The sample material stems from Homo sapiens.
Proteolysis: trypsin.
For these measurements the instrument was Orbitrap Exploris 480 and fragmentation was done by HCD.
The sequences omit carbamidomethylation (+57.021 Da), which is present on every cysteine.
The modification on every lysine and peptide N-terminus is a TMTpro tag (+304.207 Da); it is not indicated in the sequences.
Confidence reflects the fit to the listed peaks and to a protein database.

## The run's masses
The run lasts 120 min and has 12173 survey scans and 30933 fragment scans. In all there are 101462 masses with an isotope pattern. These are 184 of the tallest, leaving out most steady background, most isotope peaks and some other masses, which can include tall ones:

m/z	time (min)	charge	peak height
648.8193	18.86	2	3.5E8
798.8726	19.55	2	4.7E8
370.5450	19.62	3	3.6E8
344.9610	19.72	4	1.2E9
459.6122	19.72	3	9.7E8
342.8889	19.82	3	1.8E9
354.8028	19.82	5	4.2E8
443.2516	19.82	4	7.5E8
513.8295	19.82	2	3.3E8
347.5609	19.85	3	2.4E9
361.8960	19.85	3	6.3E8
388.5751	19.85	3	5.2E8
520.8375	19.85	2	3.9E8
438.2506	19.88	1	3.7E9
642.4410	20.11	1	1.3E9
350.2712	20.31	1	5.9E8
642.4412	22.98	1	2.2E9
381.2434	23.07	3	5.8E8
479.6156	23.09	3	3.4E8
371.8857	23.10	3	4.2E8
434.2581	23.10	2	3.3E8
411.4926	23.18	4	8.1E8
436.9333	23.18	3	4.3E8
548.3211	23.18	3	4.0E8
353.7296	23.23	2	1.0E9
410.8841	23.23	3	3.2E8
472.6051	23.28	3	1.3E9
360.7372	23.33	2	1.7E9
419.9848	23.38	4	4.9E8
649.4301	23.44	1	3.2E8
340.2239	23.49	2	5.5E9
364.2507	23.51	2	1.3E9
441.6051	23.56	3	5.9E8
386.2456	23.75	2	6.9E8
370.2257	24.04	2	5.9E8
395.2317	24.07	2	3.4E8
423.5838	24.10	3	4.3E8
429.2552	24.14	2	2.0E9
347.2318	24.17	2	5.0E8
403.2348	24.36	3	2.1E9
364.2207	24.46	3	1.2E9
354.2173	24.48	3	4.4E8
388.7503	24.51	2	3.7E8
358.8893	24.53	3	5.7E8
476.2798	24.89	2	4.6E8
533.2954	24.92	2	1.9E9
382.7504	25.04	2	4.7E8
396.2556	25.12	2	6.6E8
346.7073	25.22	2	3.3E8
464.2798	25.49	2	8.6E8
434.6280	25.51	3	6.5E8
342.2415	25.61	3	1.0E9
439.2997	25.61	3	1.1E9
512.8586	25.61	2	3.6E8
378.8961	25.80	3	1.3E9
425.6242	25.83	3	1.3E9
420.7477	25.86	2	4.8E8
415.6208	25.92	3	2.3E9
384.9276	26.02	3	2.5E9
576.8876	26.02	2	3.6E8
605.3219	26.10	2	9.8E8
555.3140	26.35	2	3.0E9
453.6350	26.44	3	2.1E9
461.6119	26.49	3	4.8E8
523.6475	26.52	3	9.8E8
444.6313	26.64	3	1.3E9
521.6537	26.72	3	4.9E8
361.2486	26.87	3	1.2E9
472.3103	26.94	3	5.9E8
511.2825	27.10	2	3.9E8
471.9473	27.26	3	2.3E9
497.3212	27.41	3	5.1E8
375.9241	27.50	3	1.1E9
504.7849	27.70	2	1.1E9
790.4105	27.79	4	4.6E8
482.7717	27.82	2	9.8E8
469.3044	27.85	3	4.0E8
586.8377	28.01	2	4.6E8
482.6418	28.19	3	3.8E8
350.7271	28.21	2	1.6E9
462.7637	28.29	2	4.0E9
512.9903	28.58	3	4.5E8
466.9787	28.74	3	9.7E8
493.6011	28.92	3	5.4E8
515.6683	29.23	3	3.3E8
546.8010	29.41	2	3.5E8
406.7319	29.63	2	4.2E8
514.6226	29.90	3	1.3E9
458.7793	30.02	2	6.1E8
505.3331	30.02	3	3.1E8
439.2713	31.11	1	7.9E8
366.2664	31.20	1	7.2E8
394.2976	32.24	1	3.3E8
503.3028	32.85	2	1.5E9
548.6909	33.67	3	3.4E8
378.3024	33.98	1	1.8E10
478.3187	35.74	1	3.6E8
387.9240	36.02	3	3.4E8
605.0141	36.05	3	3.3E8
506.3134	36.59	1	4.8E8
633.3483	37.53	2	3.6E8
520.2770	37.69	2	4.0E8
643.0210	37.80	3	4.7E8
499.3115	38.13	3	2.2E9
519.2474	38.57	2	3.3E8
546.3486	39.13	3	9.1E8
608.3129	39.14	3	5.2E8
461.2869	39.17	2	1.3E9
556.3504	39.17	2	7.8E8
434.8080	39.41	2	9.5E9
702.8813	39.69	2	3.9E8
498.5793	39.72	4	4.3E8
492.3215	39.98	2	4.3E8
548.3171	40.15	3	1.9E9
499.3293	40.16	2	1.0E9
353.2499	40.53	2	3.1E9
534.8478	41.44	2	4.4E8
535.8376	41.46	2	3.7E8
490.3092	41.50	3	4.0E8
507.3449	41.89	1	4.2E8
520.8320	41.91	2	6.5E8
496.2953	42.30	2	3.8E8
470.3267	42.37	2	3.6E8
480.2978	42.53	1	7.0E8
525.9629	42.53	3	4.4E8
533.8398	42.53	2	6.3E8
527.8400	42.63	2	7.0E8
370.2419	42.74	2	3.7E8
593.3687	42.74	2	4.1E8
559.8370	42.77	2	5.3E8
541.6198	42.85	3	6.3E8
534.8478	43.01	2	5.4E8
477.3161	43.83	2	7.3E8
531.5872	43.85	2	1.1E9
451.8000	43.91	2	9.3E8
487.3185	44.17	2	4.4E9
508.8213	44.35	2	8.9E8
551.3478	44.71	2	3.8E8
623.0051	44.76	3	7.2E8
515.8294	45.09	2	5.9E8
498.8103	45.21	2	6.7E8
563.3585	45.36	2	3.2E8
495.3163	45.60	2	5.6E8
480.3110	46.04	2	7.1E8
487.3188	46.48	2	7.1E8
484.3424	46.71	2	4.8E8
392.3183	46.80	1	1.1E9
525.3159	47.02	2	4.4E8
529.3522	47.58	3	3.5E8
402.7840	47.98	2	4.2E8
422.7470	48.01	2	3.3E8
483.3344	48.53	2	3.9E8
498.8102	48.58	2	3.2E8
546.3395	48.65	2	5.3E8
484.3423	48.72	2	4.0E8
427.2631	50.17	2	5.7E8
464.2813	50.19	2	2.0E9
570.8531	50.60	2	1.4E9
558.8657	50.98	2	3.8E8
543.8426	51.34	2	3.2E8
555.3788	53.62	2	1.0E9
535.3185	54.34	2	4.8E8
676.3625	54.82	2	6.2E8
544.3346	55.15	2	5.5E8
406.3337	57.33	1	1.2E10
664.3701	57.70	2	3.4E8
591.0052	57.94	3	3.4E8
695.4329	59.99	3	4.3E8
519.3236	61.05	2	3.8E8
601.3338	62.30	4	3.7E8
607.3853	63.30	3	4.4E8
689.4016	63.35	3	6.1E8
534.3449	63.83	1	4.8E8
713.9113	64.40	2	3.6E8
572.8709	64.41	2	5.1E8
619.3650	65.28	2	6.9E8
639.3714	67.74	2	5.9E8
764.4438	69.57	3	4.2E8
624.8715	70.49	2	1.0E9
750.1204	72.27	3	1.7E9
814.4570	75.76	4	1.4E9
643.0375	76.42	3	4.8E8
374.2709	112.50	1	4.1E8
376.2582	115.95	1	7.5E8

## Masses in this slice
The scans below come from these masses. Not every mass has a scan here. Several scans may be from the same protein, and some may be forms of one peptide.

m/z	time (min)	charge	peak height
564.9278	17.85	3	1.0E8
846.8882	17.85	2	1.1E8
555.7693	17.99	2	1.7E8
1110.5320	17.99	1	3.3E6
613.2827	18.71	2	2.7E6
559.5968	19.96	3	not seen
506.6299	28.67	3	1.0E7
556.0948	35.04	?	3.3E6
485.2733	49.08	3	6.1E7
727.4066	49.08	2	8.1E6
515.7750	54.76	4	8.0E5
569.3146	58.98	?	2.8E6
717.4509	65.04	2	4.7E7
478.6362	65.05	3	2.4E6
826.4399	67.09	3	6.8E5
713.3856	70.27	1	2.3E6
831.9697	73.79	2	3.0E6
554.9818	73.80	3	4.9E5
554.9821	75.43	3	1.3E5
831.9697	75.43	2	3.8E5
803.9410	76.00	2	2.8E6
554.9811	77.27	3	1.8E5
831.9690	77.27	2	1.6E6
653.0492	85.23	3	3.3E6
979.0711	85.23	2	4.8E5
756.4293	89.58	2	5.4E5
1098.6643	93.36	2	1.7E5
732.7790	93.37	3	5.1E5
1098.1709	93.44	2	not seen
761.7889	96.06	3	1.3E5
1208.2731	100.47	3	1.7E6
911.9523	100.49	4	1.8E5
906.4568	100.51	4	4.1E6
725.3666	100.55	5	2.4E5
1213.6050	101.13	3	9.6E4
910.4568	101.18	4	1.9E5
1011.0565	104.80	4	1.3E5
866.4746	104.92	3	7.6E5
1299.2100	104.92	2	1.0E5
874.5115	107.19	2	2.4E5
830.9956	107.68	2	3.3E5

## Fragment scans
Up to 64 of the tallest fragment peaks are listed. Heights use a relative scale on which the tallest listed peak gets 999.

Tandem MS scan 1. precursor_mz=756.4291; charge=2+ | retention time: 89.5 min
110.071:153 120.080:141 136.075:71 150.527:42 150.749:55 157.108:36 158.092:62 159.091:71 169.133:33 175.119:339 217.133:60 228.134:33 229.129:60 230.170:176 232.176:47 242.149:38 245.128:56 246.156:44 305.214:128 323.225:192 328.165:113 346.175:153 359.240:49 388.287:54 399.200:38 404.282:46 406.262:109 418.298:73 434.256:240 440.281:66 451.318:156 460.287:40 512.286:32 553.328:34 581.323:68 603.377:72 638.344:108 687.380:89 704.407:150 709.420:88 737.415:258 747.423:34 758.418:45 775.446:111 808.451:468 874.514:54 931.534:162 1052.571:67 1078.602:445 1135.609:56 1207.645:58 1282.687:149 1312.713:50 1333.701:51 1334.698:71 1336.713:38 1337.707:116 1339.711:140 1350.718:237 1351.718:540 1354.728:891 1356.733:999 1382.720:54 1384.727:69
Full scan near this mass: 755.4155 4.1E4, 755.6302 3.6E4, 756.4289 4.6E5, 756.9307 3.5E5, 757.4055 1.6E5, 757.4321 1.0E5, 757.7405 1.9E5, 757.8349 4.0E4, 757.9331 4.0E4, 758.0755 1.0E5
Possible identities: {"Q(+0.98)FGVAPFTIAR": 0.99}
Source protein: Collagen alpha-3(VI) chain (COL6A3, P12111)
What each peak is: b5 808.45, y10 1078.60, y1 175.12, b4 737.42, b1 434.26, y9 931.53, int(PFT) 346.18, y6 704.41, immonium F 120.08, intact tag 305.21, int(PFT-H2O) 328.17, y7 775.45, a1 406.26, b3 638.34, y6-NH3 687.38, a4 709.42, b2 581.32, b7 1052.57, y1-NH3 158.09, y2-NH3 229.13, b8-H2O 1135.61, y8 874.51, y3 359.24, y7-NH3 758.42, y2 246.16, y4 460.29, y1-H2O 157.11, prec-H2O²⁺ 747.42, a2 553.33, int(GVA) 228.13

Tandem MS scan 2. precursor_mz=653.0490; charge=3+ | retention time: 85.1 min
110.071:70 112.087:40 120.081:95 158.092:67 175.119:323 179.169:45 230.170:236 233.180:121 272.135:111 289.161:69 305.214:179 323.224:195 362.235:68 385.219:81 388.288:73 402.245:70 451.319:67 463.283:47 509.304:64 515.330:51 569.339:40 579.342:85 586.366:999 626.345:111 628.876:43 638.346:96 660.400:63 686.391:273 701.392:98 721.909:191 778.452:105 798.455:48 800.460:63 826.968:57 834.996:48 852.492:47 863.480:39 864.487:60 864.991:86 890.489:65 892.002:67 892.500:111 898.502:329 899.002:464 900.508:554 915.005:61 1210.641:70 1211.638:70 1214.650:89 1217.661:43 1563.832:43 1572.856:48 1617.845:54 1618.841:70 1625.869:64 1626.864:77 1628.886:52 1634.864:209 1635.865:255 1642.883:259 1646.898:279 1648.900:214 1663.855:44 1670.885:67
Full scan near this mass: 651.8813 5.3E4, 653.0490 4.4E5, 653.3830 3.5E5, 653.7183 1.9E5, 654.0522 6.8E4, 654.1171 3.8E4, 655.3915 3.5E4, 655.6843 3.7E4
Possible identities: {"GFESKVDAILNR": 0.99}
Source protein: Collagen alpha-3(VI) chain (COL6A3, P12111)
What each peak is: y5 586.37, y1 175.12, b7²⁺ 686.39, b8²⁺ 721.91, intact tag 305.21, y2-NH3 272.14, b9²⁺ 778.45, y6 701.39, b3 638.35, immonium F 120.08, b5²⁺ 579.34, y3-NH3 385.22, y3 402.25, y2 289.16, b1 362.24, y1-NH3 158.09, b2 509.30, y9²⁺ 660.40, y7 800.46, y4 515.33, b10²⁺ 835.00, y11²⁺ 798.46, b6²⁺ 628.88, y5-NH3 569.34, immonium R-NH3 112.09

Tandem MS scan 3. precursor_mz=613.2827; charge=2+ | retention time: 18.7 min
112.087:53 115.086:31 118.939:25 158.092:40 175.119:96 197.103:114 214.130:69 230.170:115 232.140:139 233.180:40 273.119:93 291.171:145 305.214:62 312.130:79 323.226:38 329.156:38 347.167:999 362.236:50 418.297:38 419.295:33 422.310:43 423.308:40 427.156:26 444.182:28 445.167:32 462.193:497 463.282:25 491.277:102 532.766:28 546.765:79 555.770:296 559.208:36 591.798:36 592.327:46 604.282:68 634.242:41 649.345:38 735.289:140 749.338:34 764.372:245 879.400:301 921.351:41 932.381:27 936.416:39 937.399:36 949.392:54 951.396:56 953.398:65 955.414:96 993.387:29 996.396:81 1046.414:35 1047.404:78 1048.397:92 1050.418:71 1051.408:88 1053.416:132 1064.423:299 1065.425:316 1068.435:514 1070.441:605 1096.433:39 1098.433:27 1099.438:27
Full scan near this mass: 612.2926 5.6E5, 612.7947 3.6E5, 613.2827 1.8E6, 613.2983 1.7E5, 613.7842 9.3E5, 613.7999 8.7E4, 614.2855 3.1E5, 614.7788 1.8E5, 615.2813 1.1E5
Possible identities: {"GETGDDGRD": 0.99}
Source protein: Collagen alpha-3(VI) chain (COL6A3, P12111)
What each peak is: y3 347.17, y4 462.19, b6 879.40, b5 764.37, y7 735.29, b2 491.28, y2-NH3 273.12, b8²⁺ 546.77, prec-H2O²⁺ 604.28, intact tag 305.21, immonium R-NH3 112.09, b1 362.24, b3 592.33, y6 634.24, b7 936.42, y3-H2O 329.16, b4 649.35, y5-H2O 559.21, y4-NH3 445.17, y4-H2O 444.18, a2 463.28

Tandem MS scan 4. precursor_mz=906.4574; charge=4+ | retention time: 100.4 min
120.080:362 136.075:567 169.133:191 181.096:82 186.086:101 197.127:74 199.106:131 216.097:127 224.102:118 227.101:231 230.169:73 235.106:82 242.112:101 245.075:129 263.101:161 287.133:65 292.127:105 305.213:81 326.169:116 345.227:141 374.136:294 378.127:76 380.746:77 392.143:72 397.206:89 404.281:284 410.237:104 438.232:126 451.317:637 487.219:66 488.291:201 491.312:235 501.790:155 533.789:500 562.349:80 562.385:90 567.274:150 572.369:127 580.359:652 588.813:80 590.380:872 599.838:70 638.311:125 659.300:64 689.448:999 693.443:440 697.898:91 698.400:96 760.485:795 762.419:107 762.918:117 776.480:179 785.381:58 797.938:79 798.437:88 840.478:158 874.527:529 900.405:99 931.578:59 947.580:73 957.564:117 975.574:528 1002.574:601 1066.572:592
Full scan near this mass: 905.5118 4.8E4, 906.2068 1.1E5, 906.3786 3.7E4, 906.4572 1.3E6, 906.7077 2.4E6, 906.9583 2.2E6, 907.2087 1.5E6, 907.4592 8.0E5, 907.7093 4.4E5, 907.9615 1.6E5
Possible identities: {"VSVVANTPSGPVEAFDFDEYQPEM(+15.99)LEK": 0.90}
Source protein: Collagen alpha-3(VI) chain (COL6A3, P12111)
What each peak is: b4 689.45, b3 590.38, b5 760.49, y2 580.36, y1 451.32, y6-CH4SO 1002.57, y6 1066.57, immonium Y 136.08, b6 874.53, b7 975.57, y6²⁺ 533.79, y3 693.44, immonium F 120.08, int(PEM(+15.99)) 374.14, b1 404.28, b2 491.31, int(PE) 227.10, int(PV-CO) 169.13, y4-CH4SO 776.48, int(FD) 263.10, y4 840.48, y6-CH4SO²⁺ 501.79, int(PSGPVE) 567.27, int(TP) 199.11, int(DE) 245.08, b3-H2O 572.37, int(NT) 216.10, int(PSGPV) 438.23, int(PSG-H2O) 224.10, b7-H2O 957.56, int(PVE) 326.17, int(YQ) 292.13, int(AN) 186.09, int(PSG) 242.11, a3 562.39, int(PVEA) 397.21, int(TP-H2O) 181.10, int(FD-CO) 235.11, intact tag 305.21, y2-H2O 562.35, y7-H2O²⁺ 588.81, int(DFD) 378.13, int(PV) 197.13, a7 947.58, int(FDE) 392.14, int(PEM(+15.99)L) 487.22, int(ANT) 287.13, int(PVEAFD) 659.30

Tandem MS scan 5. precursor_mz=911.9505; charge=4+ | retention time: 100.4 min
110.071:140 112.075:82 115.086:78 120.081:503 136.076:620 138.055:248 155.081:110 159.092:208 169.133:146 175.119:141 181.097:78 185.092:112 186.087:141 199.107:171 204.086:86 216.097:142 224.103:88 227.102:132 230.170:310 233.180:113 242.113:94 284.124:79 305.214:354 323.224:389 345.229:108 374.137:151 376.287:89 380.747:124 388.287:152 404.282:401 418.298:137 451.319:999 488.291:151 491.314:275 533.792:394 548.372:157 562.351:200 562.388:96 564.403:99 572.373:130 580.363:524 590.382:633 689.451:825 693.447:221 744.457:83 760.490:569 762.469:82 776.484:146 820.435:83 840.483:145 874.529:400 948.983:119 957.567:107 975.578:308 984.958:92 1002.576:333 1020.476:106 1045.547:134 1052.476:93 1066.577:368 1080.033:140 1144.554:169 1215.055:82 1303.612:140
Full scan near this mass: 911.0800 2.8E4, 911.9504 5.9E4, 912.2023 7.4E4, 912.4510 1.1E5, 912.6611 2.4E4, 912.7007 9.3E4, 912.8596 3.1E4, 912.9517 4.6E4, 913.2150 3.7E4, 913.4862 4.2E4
Compared with scan 4, this peptide measures about 21.97 Da heavier. Shared peaks include that scan's b6, b7, y1, y2, y3, y4, y6 and y6²⁺.
Possible identities: {"VSVVANTPSGPVEAFDFDEYQPEM(+15.99)LEK and a sodium ion in place of a proton (+21.982 Da), position not fixed by the fragments": 0.90}
Source protein: Collagen alpha-3(VI) chain (COL6A3, P12111)
What each peak is: y1 451.32, b4 689.45, b3 590.38, immonium Y 136.08, b5 760.49, y2 580.36, immonium F 120.08, b1 404.28, b6 874.53, y6²⁺ 533.79, y6 1066.58, intact tag 305.21, y6-CH4SO 1002.58, b7 975.58, b2 491.31, y3 693.45, y2-H2O 562.35, int(TP) 199.11, int(PEM(+15.99)) 374.14, y4-CH4SO 776.48, y4 840.48, int(NT) 216.10, int(AN) 186.09, int(PE) 227.10, b3-H2O 572.37, int(PS) 185.09, int(GP) 155.08, b7-H2O 957.57, y14-CH4SO²⁺ 1020.48, a3 562.39, int(PSG) 242.11, y14²⁺ 1052.48, a1 376.29, int(PSG-H2O) 224.10, y17²⁺ 1215.06, int(TP-H2O) 181.10

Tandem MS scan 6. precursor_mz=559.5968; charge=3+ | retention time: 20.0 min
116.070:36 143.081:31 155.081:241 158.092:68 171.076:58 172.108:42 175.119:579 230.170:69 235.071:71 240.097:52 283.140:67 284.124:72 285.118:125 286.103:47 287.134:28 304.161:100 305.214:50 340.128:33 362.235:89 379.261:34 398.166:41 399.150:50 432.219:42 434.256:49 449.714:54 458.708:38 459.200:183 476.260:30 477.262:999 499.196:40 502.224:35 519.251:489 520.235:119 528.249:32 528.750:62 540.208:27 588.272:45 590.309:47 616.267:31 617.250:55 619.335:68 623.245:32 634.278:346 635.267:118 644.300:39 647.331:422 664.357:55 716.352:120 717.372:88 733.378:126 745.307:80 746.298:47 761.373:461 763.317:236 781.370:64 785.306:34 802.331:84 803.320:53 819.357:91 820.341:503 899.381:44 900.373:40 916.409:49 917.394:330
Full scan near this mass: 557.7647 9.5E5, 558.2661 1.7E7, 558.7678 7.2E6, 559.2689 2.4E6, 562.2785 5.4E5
Possible identities: {"GDP(+15.99)GNPGQDSQER": 0.90}
Source protein: Collagen alpha-3(VI) chain (COL6A3, P12111)
What each peak is: b2 477.26, y1 175.12, y4 519.25, b5 761.37, b4 647.33, y5 634.28, int(PG) 155.08, a5 733.38, int(P(+15.99)GN) 285.12, y2 304.16, y7 819.36, b1 362.24, y7-NH3 802.33, y6-NH3 745.31, a4 619.34, y1-NH3 158.09, int(PGQ) 283.14, int(P(+15.99)G) 171.08, y5-NH3 617.25, intact tag 305.21, y8 916.41, b3 590.31, int(DP(+15.99)G) 286.10, y8-NH3 899.38, y3 432.22, int(PGQD) 398.17, y8²⁺ 458.71, y4-NH3 502.22, y5-H2O 616.27, int(P(+15.99)G-CO) 143.08, y2-NH3 287.13

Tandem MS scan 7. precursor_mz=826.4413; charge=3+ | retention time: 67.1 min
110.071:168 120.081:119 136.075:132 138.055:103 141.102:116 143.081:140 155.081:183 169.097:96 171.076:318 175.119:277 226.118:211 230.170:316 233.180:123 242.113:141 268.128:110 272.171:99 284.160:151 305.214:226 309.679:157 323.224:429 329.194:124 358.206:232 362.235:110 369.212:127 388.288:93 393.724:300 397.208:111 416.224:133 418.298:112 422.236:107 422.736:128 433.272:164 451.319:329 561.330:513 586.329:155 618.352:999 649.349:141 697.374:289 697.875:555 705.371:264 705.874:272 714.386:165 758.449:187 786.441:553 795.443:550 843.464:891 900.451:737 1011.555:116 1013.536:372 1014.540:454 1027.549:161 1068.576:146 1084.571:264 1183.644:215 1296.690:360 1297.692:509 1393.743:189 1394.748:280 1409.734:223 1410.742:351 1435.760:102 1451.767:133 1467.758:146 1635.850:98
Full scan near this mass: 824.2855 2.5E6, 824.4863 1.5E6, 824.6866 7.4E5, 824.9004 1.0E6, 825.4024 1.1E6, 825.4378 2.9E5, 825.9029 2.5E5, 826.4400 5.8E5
Possible identities: {"GAQGPAGPAGP(+15.99)P(+15.99)GLIGEQGISGPR": 0.50, "GAQGPAGP(+15.99)AGPP(+15.99)GLIGEQGISGPR": 0.25}
These differ only in where the modification sits.
Source protein: Collagen alpha-3(VI) chain (COL6A3, P12111), if the peptide is right
What each peak is (top candidate): b4 618.35, b7 843.46, y9 900.45, b6 786.44, b3 561.33, y13 M+1 1297.69, y10 M+1 1014.54, y10 1013.54, y13 1296.69, y14 M+1 1410.74, int(GP(+15.99)) 171.08, y1 175.12, y14²⁺ M+1 705.87, y14²⁺ 705.37, intact tag 305.21, y14 1409.73, y12 1183.64, int(GPA) 226.12, a6 758.45, int(GP) 155.08, y7 714.39, b2 433.27, y6 586.33, int(P(+15.99)GL) 284.16, b10 1068.58, int(AGP(+15.99)) 242.11, int(GP(+15.99)-CO) 143.08, y4 416.22, y3 329.19, int(PA-CO) 141.10, b9 1011.56, int(P(+15.99)P(+15.99)GL) 397.21, b1 362.24, y2 272.17, int(PA) 169.10

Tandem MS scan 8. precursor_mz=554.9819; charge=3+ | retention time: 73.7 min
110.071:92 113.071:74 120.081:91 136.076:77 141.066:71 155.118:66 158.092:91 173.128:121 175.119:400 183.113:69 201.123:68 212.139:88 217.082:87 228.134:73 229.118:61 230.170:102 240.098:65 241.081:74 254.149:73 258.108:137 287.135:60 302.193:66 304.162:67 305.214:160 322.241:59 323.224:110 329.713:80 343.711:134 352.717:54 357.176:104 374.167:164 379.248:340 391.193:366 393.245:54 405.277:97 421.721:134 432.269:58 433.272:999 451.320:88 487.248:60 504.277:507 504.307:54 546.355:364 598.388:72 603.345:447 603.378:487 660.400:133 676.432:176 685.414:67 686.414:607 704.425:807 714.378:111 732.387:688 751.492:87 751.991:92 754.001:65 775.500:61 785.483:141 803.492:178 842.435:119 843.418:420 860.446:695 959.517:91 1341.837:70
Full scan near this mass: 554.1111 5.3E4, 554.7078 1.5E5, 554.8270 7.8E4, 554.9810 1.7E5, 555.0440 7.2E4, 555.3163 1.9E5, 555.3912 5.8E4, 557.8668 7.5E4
Possible identities: {"QLGTVQQ(+0.98)VISER": 0.99}
Source protein: Collagen alpha-3(VI) chain (COL6A3, P12111)
What each peak is: b1 433.27, b4 704.43, y7 860.45, y6 732.39, b4-H2O 686.41, y4 504.28, b3 603.38, y5 603.35, y7-NH3 843.42, y1 175.12, y3 391.19, b2 546.36, b5 803.49, a4 676.43, y3-NH3 374.17, intact tag 305.21, b5-H2O 785.48, int(QQ(+0.98)) 258.11, y7-H2O²⁺ 421.72, int(TV-CO) 173.13, y7-H2O 842.44, y6-H2O 714.38, int(VQQ(+0.98)) 357.18, a1 405.28, y8 959.52, y1-NH3 158.09, int(SE) 217.08, int(VQ) 228.13, int(TV-H2O) 183.11, int(TV) 201.12, y2 304.16, a5 775.50, int(Q(+0.98)V) 229.12, y4-NH3 487.25, y2-NH3 287.14

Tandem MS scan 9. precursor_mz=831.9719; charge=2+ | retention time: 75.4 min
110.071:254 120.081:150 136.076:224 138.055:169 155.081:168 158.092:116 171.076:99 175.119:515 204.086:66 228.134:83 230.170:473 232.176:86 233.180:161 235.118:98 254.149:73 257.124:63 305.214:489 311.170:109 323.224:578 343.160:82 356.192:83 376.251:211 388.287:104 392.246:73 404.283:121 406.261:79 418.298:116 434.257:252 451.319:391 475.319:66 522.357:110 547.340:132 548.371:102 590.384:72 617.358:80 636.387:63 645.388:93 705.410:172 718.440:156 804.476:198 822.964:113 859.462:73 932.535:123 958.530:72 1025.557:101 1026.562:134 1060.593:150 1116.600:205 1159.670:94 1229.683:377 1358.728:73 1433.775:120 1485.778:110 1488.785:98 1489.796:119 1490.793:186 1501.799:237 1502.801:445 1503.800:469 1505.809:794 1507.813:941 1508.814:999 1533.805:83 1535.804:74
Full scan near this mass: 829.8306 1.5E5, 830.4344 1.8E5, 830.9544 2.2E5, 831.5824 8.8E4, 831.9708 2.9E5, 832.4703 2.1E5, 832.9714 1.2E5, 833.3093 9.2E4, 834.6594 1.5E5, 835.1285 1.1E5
Possible identities: {"Q(+0.98)LGTVQQVISER": 0.99}
Source protein: Collagen alpha-3(VI) chain (COL6A3, P12111)
What each peak is: y1 175.12, intact tag 305.21, y11 1229.68, b1 434.26, y10 1116.60, b5 804.48, b4 705.41, b7 1060.59, b2 547.34, b6 932.54, y1-NH3 158.09, prec-H2O²⁺ 822.96, b8 1159.67, int(VQQ) 356.19, a1 406.26, y7 859.46, y8 958.53

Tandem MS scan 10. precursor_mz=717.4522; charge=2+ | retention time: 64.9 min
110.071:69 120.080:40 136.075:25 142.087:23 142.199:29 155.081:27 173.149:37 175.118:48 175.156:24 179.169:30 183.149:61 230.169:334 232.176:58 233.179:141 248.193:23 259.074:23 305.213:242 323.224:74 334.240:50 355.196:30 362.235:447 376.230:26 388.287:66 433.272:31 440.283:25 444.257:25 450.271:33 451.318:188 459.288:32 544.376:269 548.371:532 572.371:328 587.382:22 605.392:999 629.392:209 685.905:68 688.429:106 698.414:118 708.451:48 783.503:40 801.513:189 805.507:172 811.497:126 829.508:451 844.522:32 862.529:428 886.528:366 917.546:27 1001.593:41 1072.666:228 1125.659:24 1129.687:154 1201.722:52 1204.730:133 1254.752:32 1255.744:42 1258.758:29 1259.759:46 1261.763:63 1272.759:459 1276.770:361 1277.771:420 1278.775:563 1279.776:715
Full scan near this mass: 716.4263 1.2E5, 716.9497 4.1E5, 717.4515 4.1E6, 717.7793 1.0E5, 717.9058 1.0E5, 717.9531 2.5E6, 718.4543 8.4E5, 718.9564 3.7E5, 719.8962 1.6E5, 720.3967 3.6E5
Possible identities: {"GPIGSIGPK": 0.99}
Source protein: Collagen alpha-3(VI) chain (COL6A3, P12111)
What each peak is: y3 605.39, y2 548.37, b6 829.51, b1 362.24, y6 862.53, b7 886.53, b3 572.37, a3 544.38, intact tag 305.21, y8 1072.67, b4 629.39, a6 801.51, y1 451.32, y5 805.51, b6-H2O 811.50, b5-H2O 698.41, a1 334.24, prec-H2O²⁺ 708.45, y6-H2O 844.52, b2 459.29, int(PIGS) 355.20, int(GP) 155.08, y3-H2O 587.38

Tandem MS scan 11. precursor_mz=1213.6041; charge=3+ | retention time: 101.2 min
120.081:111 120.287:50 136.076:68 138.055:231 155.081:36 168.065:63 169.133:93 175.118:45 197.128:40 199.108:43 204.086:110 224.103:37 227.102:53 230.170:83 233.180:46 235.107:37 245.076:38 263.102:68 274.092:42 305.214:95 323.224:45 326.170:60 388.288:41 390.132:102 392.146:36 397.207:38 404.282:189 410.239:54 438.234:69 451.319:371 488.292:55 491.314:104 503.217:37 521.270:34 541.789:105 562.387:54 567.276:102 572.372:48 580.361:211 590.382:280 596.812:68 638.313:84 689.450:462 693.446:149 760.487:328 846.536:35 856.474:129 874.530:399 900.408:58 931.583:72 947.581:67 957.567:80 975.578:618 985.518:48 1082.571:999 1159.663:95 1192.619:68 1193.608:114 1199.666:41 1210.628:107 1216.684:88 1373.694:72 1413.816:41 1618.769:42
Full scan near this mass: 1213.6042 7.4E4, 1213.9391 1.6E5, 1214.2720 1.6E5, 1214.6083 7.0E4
Compared with scan 4, this peptide measures about 15.99 Da heavier. Shared peaks include that scan's b3, b4, b5, b6, b7, y1, y2 and y3. Moved by the same mass, divided by the ion's charge: scan 4's y4 to 856.47, y6 to 1082.57, y6²⁺ to 541.79.
Possible identities: {"VSVVANTPSGPVEAFDFDEYQPEM(+31.99)LEK": 0.90}
Source protein: Collagen alpha-3(VI) chain (COL6A3, P12111)
What each peak is: y6 1082.57, b7 975.58, b4 689.45, b6 874.53, y1 451.32, b5 760.49, b3 590.38, y2 580.36, b1 404.28, y3 693.45, y4 856.47, y7-NH3 1193.61, immonium F 120.08, y7 1210.63, y6²⁺ 541.79, b2 491.31, int(PSGPVE) 567.28, int(PEM(+31.99)) 390.13, intact tag 305.21, b9 1159.66, int(PV-CO) 169.13, b10 1216.68, b7-H2O 957.57, y8 1373.69, int(PSGPV) 438.23, immonium Y 136.08, int(FD) 263.10, y7-H2O²⁺ 596.81, y7-H2O 1192.62, a7 947.58, int(PVE) 326.17, a3 562.39, int(PE) 227.10, y5 985.52, b3-H2O 572.37, int(TP) 199.11, b10-NH3 1199.67, int(PV) 197.13, int(PVEA) 397.21, int(DE) 245.08, int(FD-CO) 235.11, int(PEM(+31.99)L) 503.22, int(GP) 155.08, int(FDE) 392.15, a6 846.54

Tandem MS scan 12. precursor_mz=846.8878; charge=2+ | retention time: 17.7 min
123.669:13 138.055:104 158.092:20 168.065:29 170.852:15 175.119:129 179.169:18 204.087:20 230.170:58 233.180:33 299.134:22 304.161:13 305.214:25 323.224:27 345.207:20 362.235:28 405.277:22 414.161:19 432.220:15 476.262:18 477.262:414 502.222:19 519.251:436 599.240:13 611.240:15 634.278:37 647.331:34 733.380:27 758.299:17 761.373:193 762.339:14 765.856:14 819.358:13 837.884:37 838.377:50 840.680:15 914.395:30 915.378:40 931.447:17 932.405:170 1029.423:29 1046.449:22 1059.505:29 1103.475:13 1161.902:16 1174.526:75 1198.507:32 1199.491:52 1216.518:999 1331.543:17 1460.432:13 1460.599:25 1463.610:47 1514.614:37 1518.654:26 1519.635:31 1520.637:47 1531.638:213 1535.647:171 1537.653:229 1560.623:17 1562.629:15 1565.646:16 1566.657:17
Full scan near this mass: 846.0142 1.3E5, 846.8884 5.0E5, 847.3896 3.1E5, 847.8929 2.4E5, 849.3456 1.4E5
Against scan 6, the neutral mass is about 15.99 Da heavier. Shared peaks include scan 6's b4, b5, y1, y2, y3, y4, y5 and y7. Moved by the same mass: scan 6's y8 to 932.41.
Possible identities: {"GDP(+15.99)GNP(+15.99)GQDSQER": 0.90}
Source protein: Collagen alpha-3(VI) chain (COL6A3, P12111)
What each peak is: y11 1216.52, y4 519.25, b2 477.26, b5 761.37, y8 932.41, y1 175.12, b9 1174.53, y11-NH3 1199.49, prec-NH3²⁺ 838.38, y8-NH3 915.38, prec-H2O²⁺ 837.88, y5 634.28, b4 647.33, y11-H2O 1198.51, y8-H2O 914.40, y9-NH3 1029.42, b8 1059.51, b1 362.24, a5 733.38, b12 1518.65, intact tag 305.21, int(P(+15.99)GQ) 299.13, y9 1046.45, y1-NH3 158.09, int(P(+15.99)GQD) 414.16, y4-NH3 502.22, y12 1331.54, b7 931.45, y3 432.22, y6 762.34, y10 1103.48, y2 304.16, y7 819.36

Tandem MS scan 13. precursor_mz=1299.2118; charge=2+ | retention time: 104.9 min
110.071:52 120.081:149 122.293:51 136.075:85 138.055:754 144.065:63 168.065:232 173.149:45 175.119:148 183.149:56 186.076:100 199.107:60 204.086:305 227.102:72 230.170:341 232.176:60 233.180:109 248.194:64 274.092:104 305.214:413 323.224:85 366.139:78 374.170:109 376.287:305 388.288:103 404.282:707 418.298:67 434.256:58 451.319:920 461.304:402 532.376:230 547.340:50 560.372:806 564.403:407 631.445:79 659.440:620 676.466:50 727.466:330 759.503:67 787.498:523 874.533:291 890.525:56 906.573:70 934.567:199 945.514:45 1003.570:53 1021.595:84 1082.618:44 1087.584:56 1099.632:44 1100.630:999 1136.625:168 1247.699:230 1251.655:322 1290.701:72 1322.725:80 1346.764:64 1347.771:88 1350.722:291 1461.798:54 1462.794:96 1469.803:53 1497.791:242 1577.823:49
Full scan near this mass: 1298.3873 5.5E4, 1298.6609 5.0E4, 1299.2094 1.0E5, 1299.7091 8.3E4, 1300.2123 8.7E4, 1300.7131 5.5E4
Possible identities: {"VGVVQFSN(+0.98)DVFPEFYLK": 0.99}
Source protein: Collagen alpha-3(VI) chain (COL6A3, P12111)
What each peak is: y6 1100.63, y1 451.32, b3 560.37, b1 404.28, b4 659.44, b5 787.50, intact tag 305.21, y2 564.40, b2 461.30, y3 727.47, b9 1251.66, a1 376.29, y4 874.53, b10 1350.72, b11 1497.79, a3 532.38, y7 1247.70, b6 934.57, b8 1136.63, immonium F 120.08, int(FPE) 374.17, y9 M+1 1462.79, y8 M+1 1347.77, immonium Y 136.08, b7 1021.60, a10 1322.73, a4 631.45, prec-NH3²⁺ 1290.70, int(PE) 227.10, a6 906.57, a5 759.50, y8 1346.76, int(PE-CO) 199.11, y9 1461.80, y5 1003.57, b12-NH3 1577.82, y6-H2O 1082.62

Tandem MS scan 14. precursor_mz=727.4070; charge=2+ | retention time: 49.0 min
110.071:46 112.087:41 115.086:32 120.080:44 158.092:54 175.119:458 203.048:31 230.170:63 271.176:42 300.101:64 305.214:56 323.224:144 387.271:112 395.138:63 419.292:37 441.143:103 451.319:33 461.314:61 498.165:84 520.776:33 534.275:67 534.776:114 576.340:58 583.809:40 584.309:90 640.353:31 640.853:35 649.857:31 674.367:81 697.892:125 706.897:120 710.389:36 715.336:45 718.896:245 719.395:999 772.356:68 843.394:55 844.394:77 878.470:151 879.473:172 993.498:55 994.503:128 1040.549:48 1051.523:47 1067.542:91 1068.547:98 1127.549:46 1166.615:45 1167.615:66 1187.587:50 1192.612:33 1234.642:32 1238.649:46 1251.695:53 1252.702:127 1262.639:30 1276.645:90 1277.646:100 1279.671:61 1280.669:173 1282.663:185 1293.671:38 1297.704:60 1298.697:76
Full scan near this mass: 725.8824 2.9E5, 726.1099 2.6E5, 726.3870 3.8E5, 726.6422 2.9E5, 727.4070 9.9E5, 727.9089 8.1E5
Possible identities: {"RDSFQEVLR": 0.95}
Source protein: Collagen alpha-3(VI) chain (COL6A3, P12111)
What each peak is: y1 175.12, prec-NH3²⁺ 718.90, y7 878.47, y3 387.27, b6 M+1 1068.55, b6 1067.54, b6²⁺ 534.28, b1 461.31, b2 576.34, intact tag 305.21, y8 993.50, y1-NH3 158.09, b7 1166.62, immonium F 120.08, y2-NH3 271.18, immonium R-NH3 112.09, b7²⁺ 583.81, b8²⁺ M+1 640.85, b8²⁺ 640.35

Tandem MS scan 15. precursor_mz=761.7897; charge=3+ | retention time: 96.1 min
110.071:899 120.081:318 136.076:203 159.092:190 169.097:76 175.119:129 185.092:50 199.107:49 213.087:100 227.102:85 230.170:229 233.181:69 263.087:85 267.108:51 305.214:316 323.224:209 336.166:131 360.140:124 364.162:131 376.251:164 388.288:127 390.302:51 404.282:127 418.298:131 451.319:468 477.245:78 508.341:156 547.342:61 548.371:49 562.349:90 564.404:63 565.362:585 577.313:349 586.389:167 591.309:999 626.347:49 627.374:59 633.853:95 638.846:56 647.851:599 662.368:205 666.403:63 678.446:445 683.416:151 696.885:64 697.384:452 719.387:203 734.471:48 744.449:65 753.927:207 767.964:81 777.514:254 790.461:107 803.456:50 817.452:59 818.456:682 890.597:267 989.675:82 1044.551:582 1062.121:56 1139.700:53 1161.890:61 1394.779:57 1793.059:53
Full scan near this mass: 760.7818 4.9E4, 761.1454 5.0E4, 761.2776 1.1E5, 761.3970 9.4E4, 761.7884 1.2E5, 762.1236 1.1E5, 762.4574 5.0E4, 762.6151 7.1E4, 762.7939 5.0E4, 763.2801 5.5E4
Possible identities: {"IEDGVPQ(+0.98)HLVLVLGGK": 0.95}
Source protein: Collagen alpha-3(VI) chain (COL6A3, P12111)
What each peak is: b8²⁺ 591.31, immonium H 110.07, b5 818.46, b9²⁺ 647.85, y3 565.36, b7 1044.55, y1 451.32, b10²⁺ 697.38, y4 678.45, intact tag 305.21, y6 890.60, y5 777.51, b11²⁺ 753.93, b3 662.37, b4 719.39, y2 508.34, int(PQ(+0.98)H) 364.16, b1 418.30, a5 790.46, int(PQ(+0.98)) 227.10, y7 989.68, int(PQ(+0.98)HL) 477.25, b2 547.34, b9-H2O²⁺ 638.85, int(Q(+0.98)H) 267.11, a1 390.30, b12²⁺ 803.46, int(PQ(+0.98)-CO) 199.11

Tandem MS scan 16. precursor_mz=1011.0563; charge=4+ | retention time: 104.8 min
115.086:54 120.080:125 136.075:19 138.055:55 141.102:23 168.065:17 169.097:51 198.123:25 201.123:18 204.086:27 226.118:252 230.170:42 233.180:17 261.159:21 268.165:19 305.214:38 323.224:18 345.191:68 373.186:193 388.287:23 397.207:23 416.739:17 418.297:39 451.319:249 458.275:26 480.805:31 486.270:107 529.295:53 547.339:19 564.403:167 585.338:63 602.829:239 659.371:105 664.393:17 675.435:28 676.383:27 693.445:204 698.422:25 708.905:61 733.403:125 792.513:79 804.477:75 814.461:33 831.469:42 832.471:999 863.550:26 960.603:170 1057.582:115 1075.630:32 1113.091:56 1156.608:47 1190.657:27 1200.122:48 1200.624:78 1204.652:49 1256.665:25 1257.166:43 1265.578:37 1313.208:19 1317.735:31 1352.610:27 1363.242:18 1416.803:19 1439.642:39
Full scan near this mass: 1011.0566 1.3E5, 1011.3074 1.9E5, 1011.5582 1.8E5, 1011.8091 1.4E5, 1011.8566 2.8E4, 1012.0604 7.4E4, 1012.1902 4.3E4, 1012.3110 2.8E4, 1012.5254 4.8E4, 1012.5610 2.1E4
Possible identities: {"IEEGVPQFLVLISSGKSDDEVDDPAVELK": 0.99}
Source protein: Collagen alpha-3(VI) chain (COL6A3, P12111)
What each peak is: b5 832.47, int(PQ) 226.12, y1 451.32, y3 693.45, int(PQF) 373.19, y6 960.60, y2 564.40, immonium F 120.08, b4 733.40, b7 1057.58, int(PQFL) 486.27, y4 792.51, y17²⁺ M+1 1200.62, a5 804.48, int(PQFLV) 585.34, y15²⁺ 1113.09, int(PA) 169.10, b8 1204.65, y17²⁺ 1200.12, y16²⁺ 1156.61, y18²⁺ M+1 1257.17, b1 418.30, intact tag 305.21, b5-H2O 814.46, y7 1075.63, b9 1317.74, y6²⁺ 480.81, y3-H2O 675.44, b3 676.38, y8 1190.66, y5 863.55, int(PQFLVL) 698.42, int(PQ-CO) 198.12, y18²⁺ 1256.67, int(PAVE) 397.21, int(PA-CO) 141.10, int(FL) 261.16, y19²⁺ 1313.21, b2 547.34, int(PAV) 268.17, b10 1416.80, int(IS) 201.12, int(SSGK) 664.39

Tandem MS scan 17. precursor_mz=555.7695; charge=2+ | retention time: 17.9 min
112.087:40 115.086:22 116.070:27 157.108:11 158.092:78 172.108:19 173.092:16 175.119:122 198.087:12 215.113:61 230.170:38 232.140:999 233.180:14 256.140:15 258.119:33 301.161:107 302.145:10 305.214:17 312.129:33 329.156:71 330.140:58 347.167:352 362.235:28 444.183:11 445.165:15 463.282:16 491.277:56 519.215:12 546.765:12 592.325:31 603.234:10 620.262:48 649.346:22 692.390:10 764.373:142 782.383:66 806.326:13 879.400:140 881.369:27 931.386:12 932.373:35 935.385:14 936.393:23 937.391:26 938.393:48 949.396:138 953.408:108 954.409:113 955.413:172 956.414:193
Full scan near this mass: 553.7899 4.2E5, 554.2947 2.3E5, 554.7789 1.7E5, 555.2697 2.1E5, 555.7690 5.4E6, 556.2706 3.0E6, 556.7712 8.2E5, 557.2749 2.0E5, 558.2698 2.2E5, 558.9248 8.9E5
Against scan 3, this peptide measures about 115.03 Da lighter. The peaks in common include scan 3's b1, b2, b3, b4, b5 and b6. Shifted by that mass: that scan's y3 to 232.14 (y2 here), y4 to 347.17 (y3 here), y6 to 519.22 (y5 here), y7 to 620.26 (y6 here).
Possible identities: {"GETGDDGR": 0.99}
Source protein: Collagen alpha-3(VI) chain (COL6A3, P12111)
What each peak is: y2 232.14, y3 347.17, b5 764.37, b6 879.40, y1 175.12, y1-NH3 158.09, y3-H2O 329.16, y2-NH3 215.11, y3-NH3 330.14, b2 491.28, y6 620.26, immonium R-NH3 112.09, b3 592.33, b1 362.24, b4 649.35, intact tag 305.21, a2 463.28, y4-NH3 445.17, prec-H2O²⁺ 546.77, y5 519.22, y4-H2O 444.18, y1-H2O 157.11, y6-NH3 603.23

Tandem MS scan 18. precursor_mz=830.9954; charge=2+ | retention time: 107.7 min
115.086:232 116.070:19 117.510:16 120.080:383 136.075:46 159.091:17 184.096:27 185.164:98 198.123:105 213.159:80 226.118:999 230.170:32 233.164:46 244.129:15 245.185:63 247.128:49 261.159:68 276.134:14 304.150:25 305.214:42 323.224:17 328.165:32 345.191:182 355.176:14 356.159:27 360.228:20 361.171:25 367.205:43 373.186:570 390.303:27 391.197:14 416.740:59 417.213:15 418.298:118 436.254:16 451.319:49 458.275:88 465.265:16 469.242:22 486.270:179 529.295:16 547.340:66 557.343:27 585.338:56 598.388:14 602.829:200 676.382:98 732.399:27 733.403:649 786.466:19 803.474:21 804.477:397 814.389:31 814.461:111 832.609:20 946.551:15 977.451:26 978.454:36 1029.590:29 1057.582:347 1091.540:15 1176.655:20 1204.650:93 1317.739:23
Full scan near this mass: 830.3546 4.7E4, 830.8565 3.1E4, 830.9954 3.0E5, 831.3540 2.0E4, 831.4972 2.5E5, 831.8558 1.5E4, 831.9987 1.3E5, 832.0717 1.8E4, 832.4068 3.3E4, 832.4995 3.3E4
Against scan 16, the neutral mass is about 2380.22 Da lighter. Recurring here: that scan's b1, b2, b3, b4, b7, b8 and b9.
Possible identities: {"IEEGVPQFLVLI": 0.99}
Source protein: Collagen alpha-3(VI) chain (COL6A3, P12111)
What each peak is: b4 733.40, int(PQF) 373.19, immonium F 120.08, b7 1057.58, int(PQFL) 486.27, b1 418.30, b5-H2O 814.46, b3 676.38, b8 1204.65, b2 547.34, y2 245.19, int(PQFLV) 585.34, intact tag 305.21, a7 1029.59, a1 390.30, b9 1317.74, int(FLV) 360.23, a8 1176.66

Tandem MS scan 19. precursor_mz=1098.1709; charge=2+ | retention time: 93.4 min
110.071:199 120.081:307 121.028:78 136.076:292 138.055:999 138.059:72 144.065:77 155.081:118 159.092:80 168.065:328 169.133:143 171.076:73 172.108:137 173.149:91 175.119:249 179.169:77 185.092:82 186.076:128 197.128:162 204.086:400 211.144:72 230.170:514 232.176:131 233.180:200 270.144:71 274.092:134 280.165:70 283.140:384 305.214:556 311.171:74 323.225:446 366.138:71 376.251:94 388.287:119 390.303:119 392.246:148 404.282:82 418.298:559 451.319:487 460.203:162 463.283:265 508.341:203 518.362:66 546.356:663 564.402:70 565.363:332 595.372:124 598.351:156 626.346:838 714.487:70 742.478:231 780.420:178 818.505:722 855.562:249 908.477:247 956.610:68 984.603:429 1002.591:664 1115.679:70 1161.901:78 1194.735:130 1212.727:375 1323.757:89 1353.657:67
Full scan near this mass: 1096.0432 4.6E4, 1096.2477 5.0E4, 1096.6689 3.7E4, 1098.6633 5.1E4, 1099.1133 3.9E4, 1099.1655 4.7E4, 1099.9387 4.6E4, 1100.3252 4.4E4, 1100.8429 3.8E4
Possible identities: {"LQPVLQPLPSPGVGGK": 0.99}
Source protein: Collagen alpha-3(VI) chain (COL6A3, P12111)
What each peak is: y6 818.51, y8 1002.59, b2 546.36, b1 418.30, intact tag 305.21, y1 451.32, y10 1212.73, y3 565.36, b5 855.56, b4 742.48, y2 508.34, y10-NH3²⁺ 598.35, a1 390.30, y11-NH3 1323.76, int(PGVG) 311.17, a4 714.49, y9 1115.68, a2 518.36

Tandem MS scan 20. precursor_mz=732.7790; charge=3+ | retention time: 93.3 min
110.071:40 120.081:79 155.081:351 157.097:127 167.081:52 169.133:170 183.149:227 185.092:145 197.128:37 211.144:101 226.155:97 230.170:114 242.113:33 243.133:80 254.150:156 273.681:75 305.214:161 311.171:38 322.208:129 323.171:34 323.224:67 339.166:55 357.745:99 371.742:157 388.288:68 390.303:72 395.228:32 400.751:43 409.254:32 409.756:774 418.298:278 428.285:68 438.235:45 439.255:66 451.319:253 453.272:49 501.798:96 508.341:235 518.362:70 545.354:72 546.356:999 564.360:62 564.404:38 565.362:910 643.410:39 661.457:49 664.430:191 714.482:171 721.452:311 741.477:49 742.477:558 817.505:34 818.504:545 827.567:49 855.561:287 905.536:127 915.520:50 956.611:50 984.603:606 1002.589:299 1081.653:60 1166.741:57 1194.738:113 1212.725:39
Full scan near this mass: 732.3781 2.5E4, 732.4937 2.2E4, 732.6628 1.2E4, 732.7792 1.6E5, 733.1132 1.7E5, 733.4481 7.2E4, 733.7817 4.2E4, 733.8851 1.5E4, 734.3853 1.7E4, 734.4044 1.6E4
Relative to scan 19, the neutral mass is about 0.99 Da heavier. Shared peaks include that scan's b4, b5, y1, y2, y3, y6, y8 and y10.
Possible identities: {"LQPVLQ(+0.98)PLPSPGVGGK": 0.99}
Source protein: Collagen alpha-3(VI) chain (COL6A3, P12111)
What each peak is: b2 546.36, y3 565.36, y6²⁺ 409.76, b6 984.60, b4 742.48, y6 818.50, int(PG) 155.08, y5 721.45, y8 1002.59, b5 855.56, b1 418.30, y1 451.32, y2 508.34, int(PL-CO) 183.15, y4 664.43, a4 714.48, int(PV-CO) 169.13, intact tag 305.21, int(PGV) 254.15, int(PS) 185.09, int(GV) 157.10, y7 905.54, b8 1194.74, int(PL) 211.14, y8²⁺ 501.80, int(LQ(+0.98)) 243.13, a1 390.30, a2 518.36, int(PVLQ(+0.98)) 439.26, b7 1081.65, a8 1166.74, int(PSPG) 339.17, int(PS-H2O) 167.08, a6 956.61, y7²⁺ 453.27, a5 827.57, int(PSPGV) 438.24, y10 1212.73, b3 643.41, int(PGVG) 311.17, int(PV) 197.13, int(SPG) 242.11, int(PLPS) 395.23

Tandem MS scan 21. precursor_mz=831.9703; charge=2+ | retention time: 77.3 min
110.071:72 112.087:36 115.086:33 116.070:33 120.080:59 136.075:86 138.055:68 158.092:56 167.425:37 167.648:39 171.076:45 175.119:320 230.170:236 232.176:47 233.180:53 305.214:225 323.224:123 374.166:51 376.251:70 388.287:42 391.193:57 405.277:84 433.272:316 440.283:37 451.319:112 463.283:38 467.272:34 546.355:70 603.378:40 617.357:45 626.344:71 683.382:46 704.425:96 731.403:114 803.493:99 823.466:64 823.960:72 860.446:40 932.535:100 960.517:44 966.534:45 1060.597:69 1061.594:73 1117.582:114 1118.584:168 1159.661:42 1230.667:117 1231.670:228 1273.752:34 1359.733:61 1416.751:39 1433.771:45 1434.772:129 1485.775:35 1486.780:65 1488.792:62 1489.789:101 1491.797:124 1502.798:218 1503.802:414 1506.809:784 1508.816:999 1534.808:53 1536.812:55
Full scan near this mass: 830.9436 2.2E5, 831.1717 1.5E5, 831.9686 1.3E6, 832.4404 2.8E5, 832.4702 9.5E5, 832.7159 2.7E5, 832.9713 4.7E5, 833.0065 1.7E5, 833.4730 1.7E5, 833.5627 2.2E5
The same neutral mass as scan 8, at another charge, but 4 min later. A modification may sit on another residue here, which would move the fragments between the two sites. Recurring here: scan 8's b1, b2, b3, b4, b5, y1, y3 and y7.
Possible identities: {"QLGTVQ(+0.98)QVISER": 0.99}
Source protein: Collagen alpha-3(VI) chain (COL6A3, P12111)
What each peak is: y1 175.12, b1 433.27, intact tag 305.21, y11 1230.67, y6 731.40, y10 1117.58, b6 932.54, b5 803.49, b4 704.43, a1 405.28, b7 M+1 1061.59, b2 546.36, b7 1060.60, y3 391.19, y1-NH3 158.09, y3-NH3 374.17, b8 1159.66, y7 860.45, b3 603.38, immonium R-NH3 112.09

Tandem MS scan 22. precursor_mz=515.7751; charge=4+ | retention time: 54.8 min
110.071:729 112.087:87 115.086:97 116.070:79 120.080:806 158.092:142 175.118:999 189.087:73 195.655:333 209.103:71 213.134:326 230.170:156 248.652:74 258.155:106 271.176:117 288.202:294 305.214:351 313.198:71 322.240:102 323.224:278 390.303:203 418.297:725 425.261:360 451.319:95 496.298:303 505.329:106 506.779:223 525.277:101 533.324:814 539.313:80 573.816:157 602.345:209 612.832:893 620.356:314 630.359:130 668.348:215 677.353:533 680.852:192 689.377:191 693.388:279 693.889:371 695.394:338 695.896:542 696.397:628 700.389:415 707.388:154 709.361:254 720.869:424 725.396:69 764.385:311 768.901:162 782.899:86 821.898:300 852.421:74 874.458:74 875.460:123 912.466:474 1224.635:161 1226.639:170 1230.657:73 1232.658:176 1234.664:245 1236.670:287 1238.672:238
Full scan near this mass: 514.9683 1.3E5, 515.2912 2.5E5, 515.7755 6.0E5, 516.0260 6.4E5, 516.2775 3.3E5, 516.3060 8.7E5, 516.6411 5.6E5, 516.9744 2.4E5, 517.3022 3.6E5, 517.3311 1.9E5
Possible identities: {"IDSSEGVRPDGFAHIR": 0.99}
Source protein: Collagen alpha-3(VI) chain (COL6A3, P12111)
What each peak is: y1 175.12, y11²⁺ 612.83, b2 533.32, immonium F 120.08, immonium H 110.07, b1 418.30, y12²⁺ 677.35, y8 912.47, y13²⁺ 720.87, y6 700.39, y3 425.26, intact tag 305.21, y3²⁺ 213.13, b3 620.36, y14²⁺ 764.39, y4 496.30, y15²⁺ 821.90, y2 288.20, b11²⁺ 709.36, y12-H2O²⁺ 668.35, b3-H2O 602.35, a1 390.30, b10²⁺ 680.85, b4-H2O 689.38, b4 707.39, y1-NH3 158.09, y2-NH3 271.18, a2 505.33, immonium R-NH3 112.09, b12²⁺ 782.90, y4²⁺ 248.65, int(GVR) 313.20, int(AH) 209.10

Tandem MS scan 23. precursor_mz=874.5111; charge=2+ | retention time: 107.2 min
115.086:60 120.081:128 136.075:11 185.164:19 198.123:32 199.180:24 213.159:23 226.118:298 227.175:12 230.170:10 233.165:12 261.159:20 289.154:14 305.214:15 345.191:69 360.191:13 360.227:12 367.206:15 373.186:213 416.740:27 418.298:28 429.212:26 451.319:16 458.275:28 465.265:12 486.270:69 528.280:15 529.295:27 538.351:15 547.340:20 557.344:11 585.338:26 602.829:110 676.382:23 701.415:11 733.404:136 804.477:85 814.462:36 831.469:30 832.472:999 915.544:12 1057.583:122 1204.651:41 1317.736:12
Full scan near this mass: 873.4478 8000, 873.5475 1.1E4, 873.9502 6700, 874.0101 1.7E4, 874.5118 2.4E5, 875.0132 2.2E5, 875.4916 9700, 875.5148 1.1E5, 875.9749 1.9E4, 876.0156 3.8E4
Compared with scan 18, the neutral mass is about 87.03 Da heavier. Recurring here: that scan's b1, b2, b3, b4, b7, b8 and b9.
Possible identities: {"IEEGVPQFLVLIS": 0.99}
Source protein: Collagen alpha-3(VI) chain (COL6A3, P12111)
What each peak is: b5 832.47, int(PQ) 226.12, int(PQF) 373.19, b4 733.40, immonium F 120.08, b7 1057.58, a5 804.48, int(PQFL) 486.27, b8 1204.65, b5-H2O 814.46, int(PQ-CO) 198.12, b1 418.30, int(PQFLV) 585.34, int(LI-CO) 199.18, b3 676.38, int(LV) 213.16, b2 547.34, int(FL) 261.16, int(LV-CO) 185.16, intact tag 305.21, int(FL-CO) 233.17, b9 1317.74, int(LI) 227.18, int(FLV) 360.23

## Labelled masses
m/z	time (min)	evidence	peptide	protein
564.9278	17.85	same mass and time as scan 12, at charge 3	GDP(+15.99)GNP(+15.99)GQDSQER	COL6A3
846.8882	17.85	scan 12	GDP(+15.99)GNP(+15.99)GQDSQER	COL6A3
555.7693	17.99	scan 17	GETGDDGR	COL6A3
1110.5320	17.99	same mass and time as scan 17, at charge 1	GETGDDGR	COL6A3
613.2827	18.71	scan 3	GETGDDGRD	COL6A3
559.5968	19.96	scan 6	GDP(+15.99)GNPGQDSQER	COL6A3
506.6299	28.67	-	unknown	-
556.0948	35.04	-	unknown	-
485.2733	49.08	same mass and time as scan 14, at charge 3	RDSFQEVLR	COL6A3
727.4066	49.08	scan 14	RDSFQEVLR	COL6A3
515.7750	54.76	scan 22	IDSSEGVRPDGFAHIR	COL6A3
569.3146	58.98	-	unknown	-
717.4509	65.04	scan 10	GPIGSIGPK	COL6A3
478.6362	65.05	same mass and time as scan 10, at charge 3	GPIGSIGPK	COL6A3
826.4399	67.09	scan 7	GAQGPAGPAGP(+15.99)P(+15.99)GLIGEQGISGPR (uncertain)	COL6A3, if the peptide is right
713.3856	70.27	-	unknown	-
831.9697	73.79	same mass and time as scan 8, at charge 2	QLGTVQQ(+0.98)VISER	COL6A3
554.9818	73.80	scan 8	QLGTVQQ(+0.98)VISER	COL6A3
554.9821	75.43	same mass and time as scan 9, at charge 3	Q(+0.98)LGTVQQVISER	COL6A3
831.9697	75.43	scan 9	Q(+0.98)LGTVQQVISER	COL6A3
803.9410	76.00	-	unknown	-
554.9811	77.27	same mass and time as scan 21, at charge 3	QLGTVQ(+0.98)QVISER	COL6A3
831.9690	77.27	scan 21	QLGTVQ(+0.98)QVISER	COL6A3
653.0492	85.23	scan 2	GFESKVDAILNR	COL6A3
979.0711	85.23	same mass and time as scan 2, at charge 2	GFESKVDAILNR	COL6A3
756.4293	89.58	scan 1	Q(+0.98)FGVAPFTIAR	COL6A3
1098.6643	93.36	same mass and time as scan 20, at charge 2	LQPVLQ(+0.98)PLPSPGVGGK	COL6A3
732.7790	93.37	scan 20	LQPVLQ(+0.98)PLPSPGVGGK	COL6A3
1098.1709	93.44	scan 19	LQPVLQPLPSPGVGGK	COL6A3
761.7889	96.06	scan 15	IEDGVPQ(+0.98)HLVLVLGGK	COL6A3
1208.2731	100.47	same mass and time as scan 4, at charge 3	VSVVANTPSGPVEAFDFDEYQPEM(+15.99)LEK	COL6A3
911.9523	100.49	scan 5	VSVVANTPSGPVEAFDFDEYQPEM(+15.99)LEK, carrying a sodium ion in place of a proton (+21.982 Da) at an undetermined site	COL6A3
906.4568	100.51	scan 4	VSVVANTPSGPVEAFDFDEYQPEM(+15.99)LEK	COL6A3
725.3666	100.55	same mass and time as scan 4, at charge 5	VSVVANTPSGPVEAFDFDEYQPEM(+15.99)LEK	COL6A3
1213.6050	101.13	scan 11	VSVVANTPSGPVEAFDFDEYQPEM(+31.99)LEK	COL6A3
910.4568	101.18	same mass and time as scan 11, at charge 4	VSVVANTPSGPVEAFDFDEYQPEM(+31.99)LEK	COL6A3
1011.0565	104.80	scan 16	IEEGVPQFLVLISSGKSDDEVDDPAVELK	COL6A3
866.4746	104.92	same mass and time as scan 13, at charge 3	VGVVQFSN(+0.98)DVFPEFYLK	COL6A3
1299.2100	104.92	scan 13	VGVVQFSN(+0.98)DVFPEFYLK	COL6A3
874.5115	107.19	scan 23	IEEGVPQFLVLIS	COL6A3
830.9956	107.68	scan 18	IEEGVPQFLVLI	COL6A3

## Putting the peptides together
- Scans 1, 2, 3, 4, 5, 6, 8, 9, 10, 11, 12, 13, 14, 15, 16, 17, 18, 19, 20, 21, 22 and 23: 16 peptides of Collagen alpha-3(VI) chain (COL6A3, P12111). These scans cover residues 1193-1204, 1216-1231, 1332-1371, 1441-1456, 1475-1491, 1536-1551, 1652-1660, 1857-1868, 1887-1913, 2044-2052, 2155-2167 and 2291-2299 of its 3177 residues. Scan 7 may belong here too.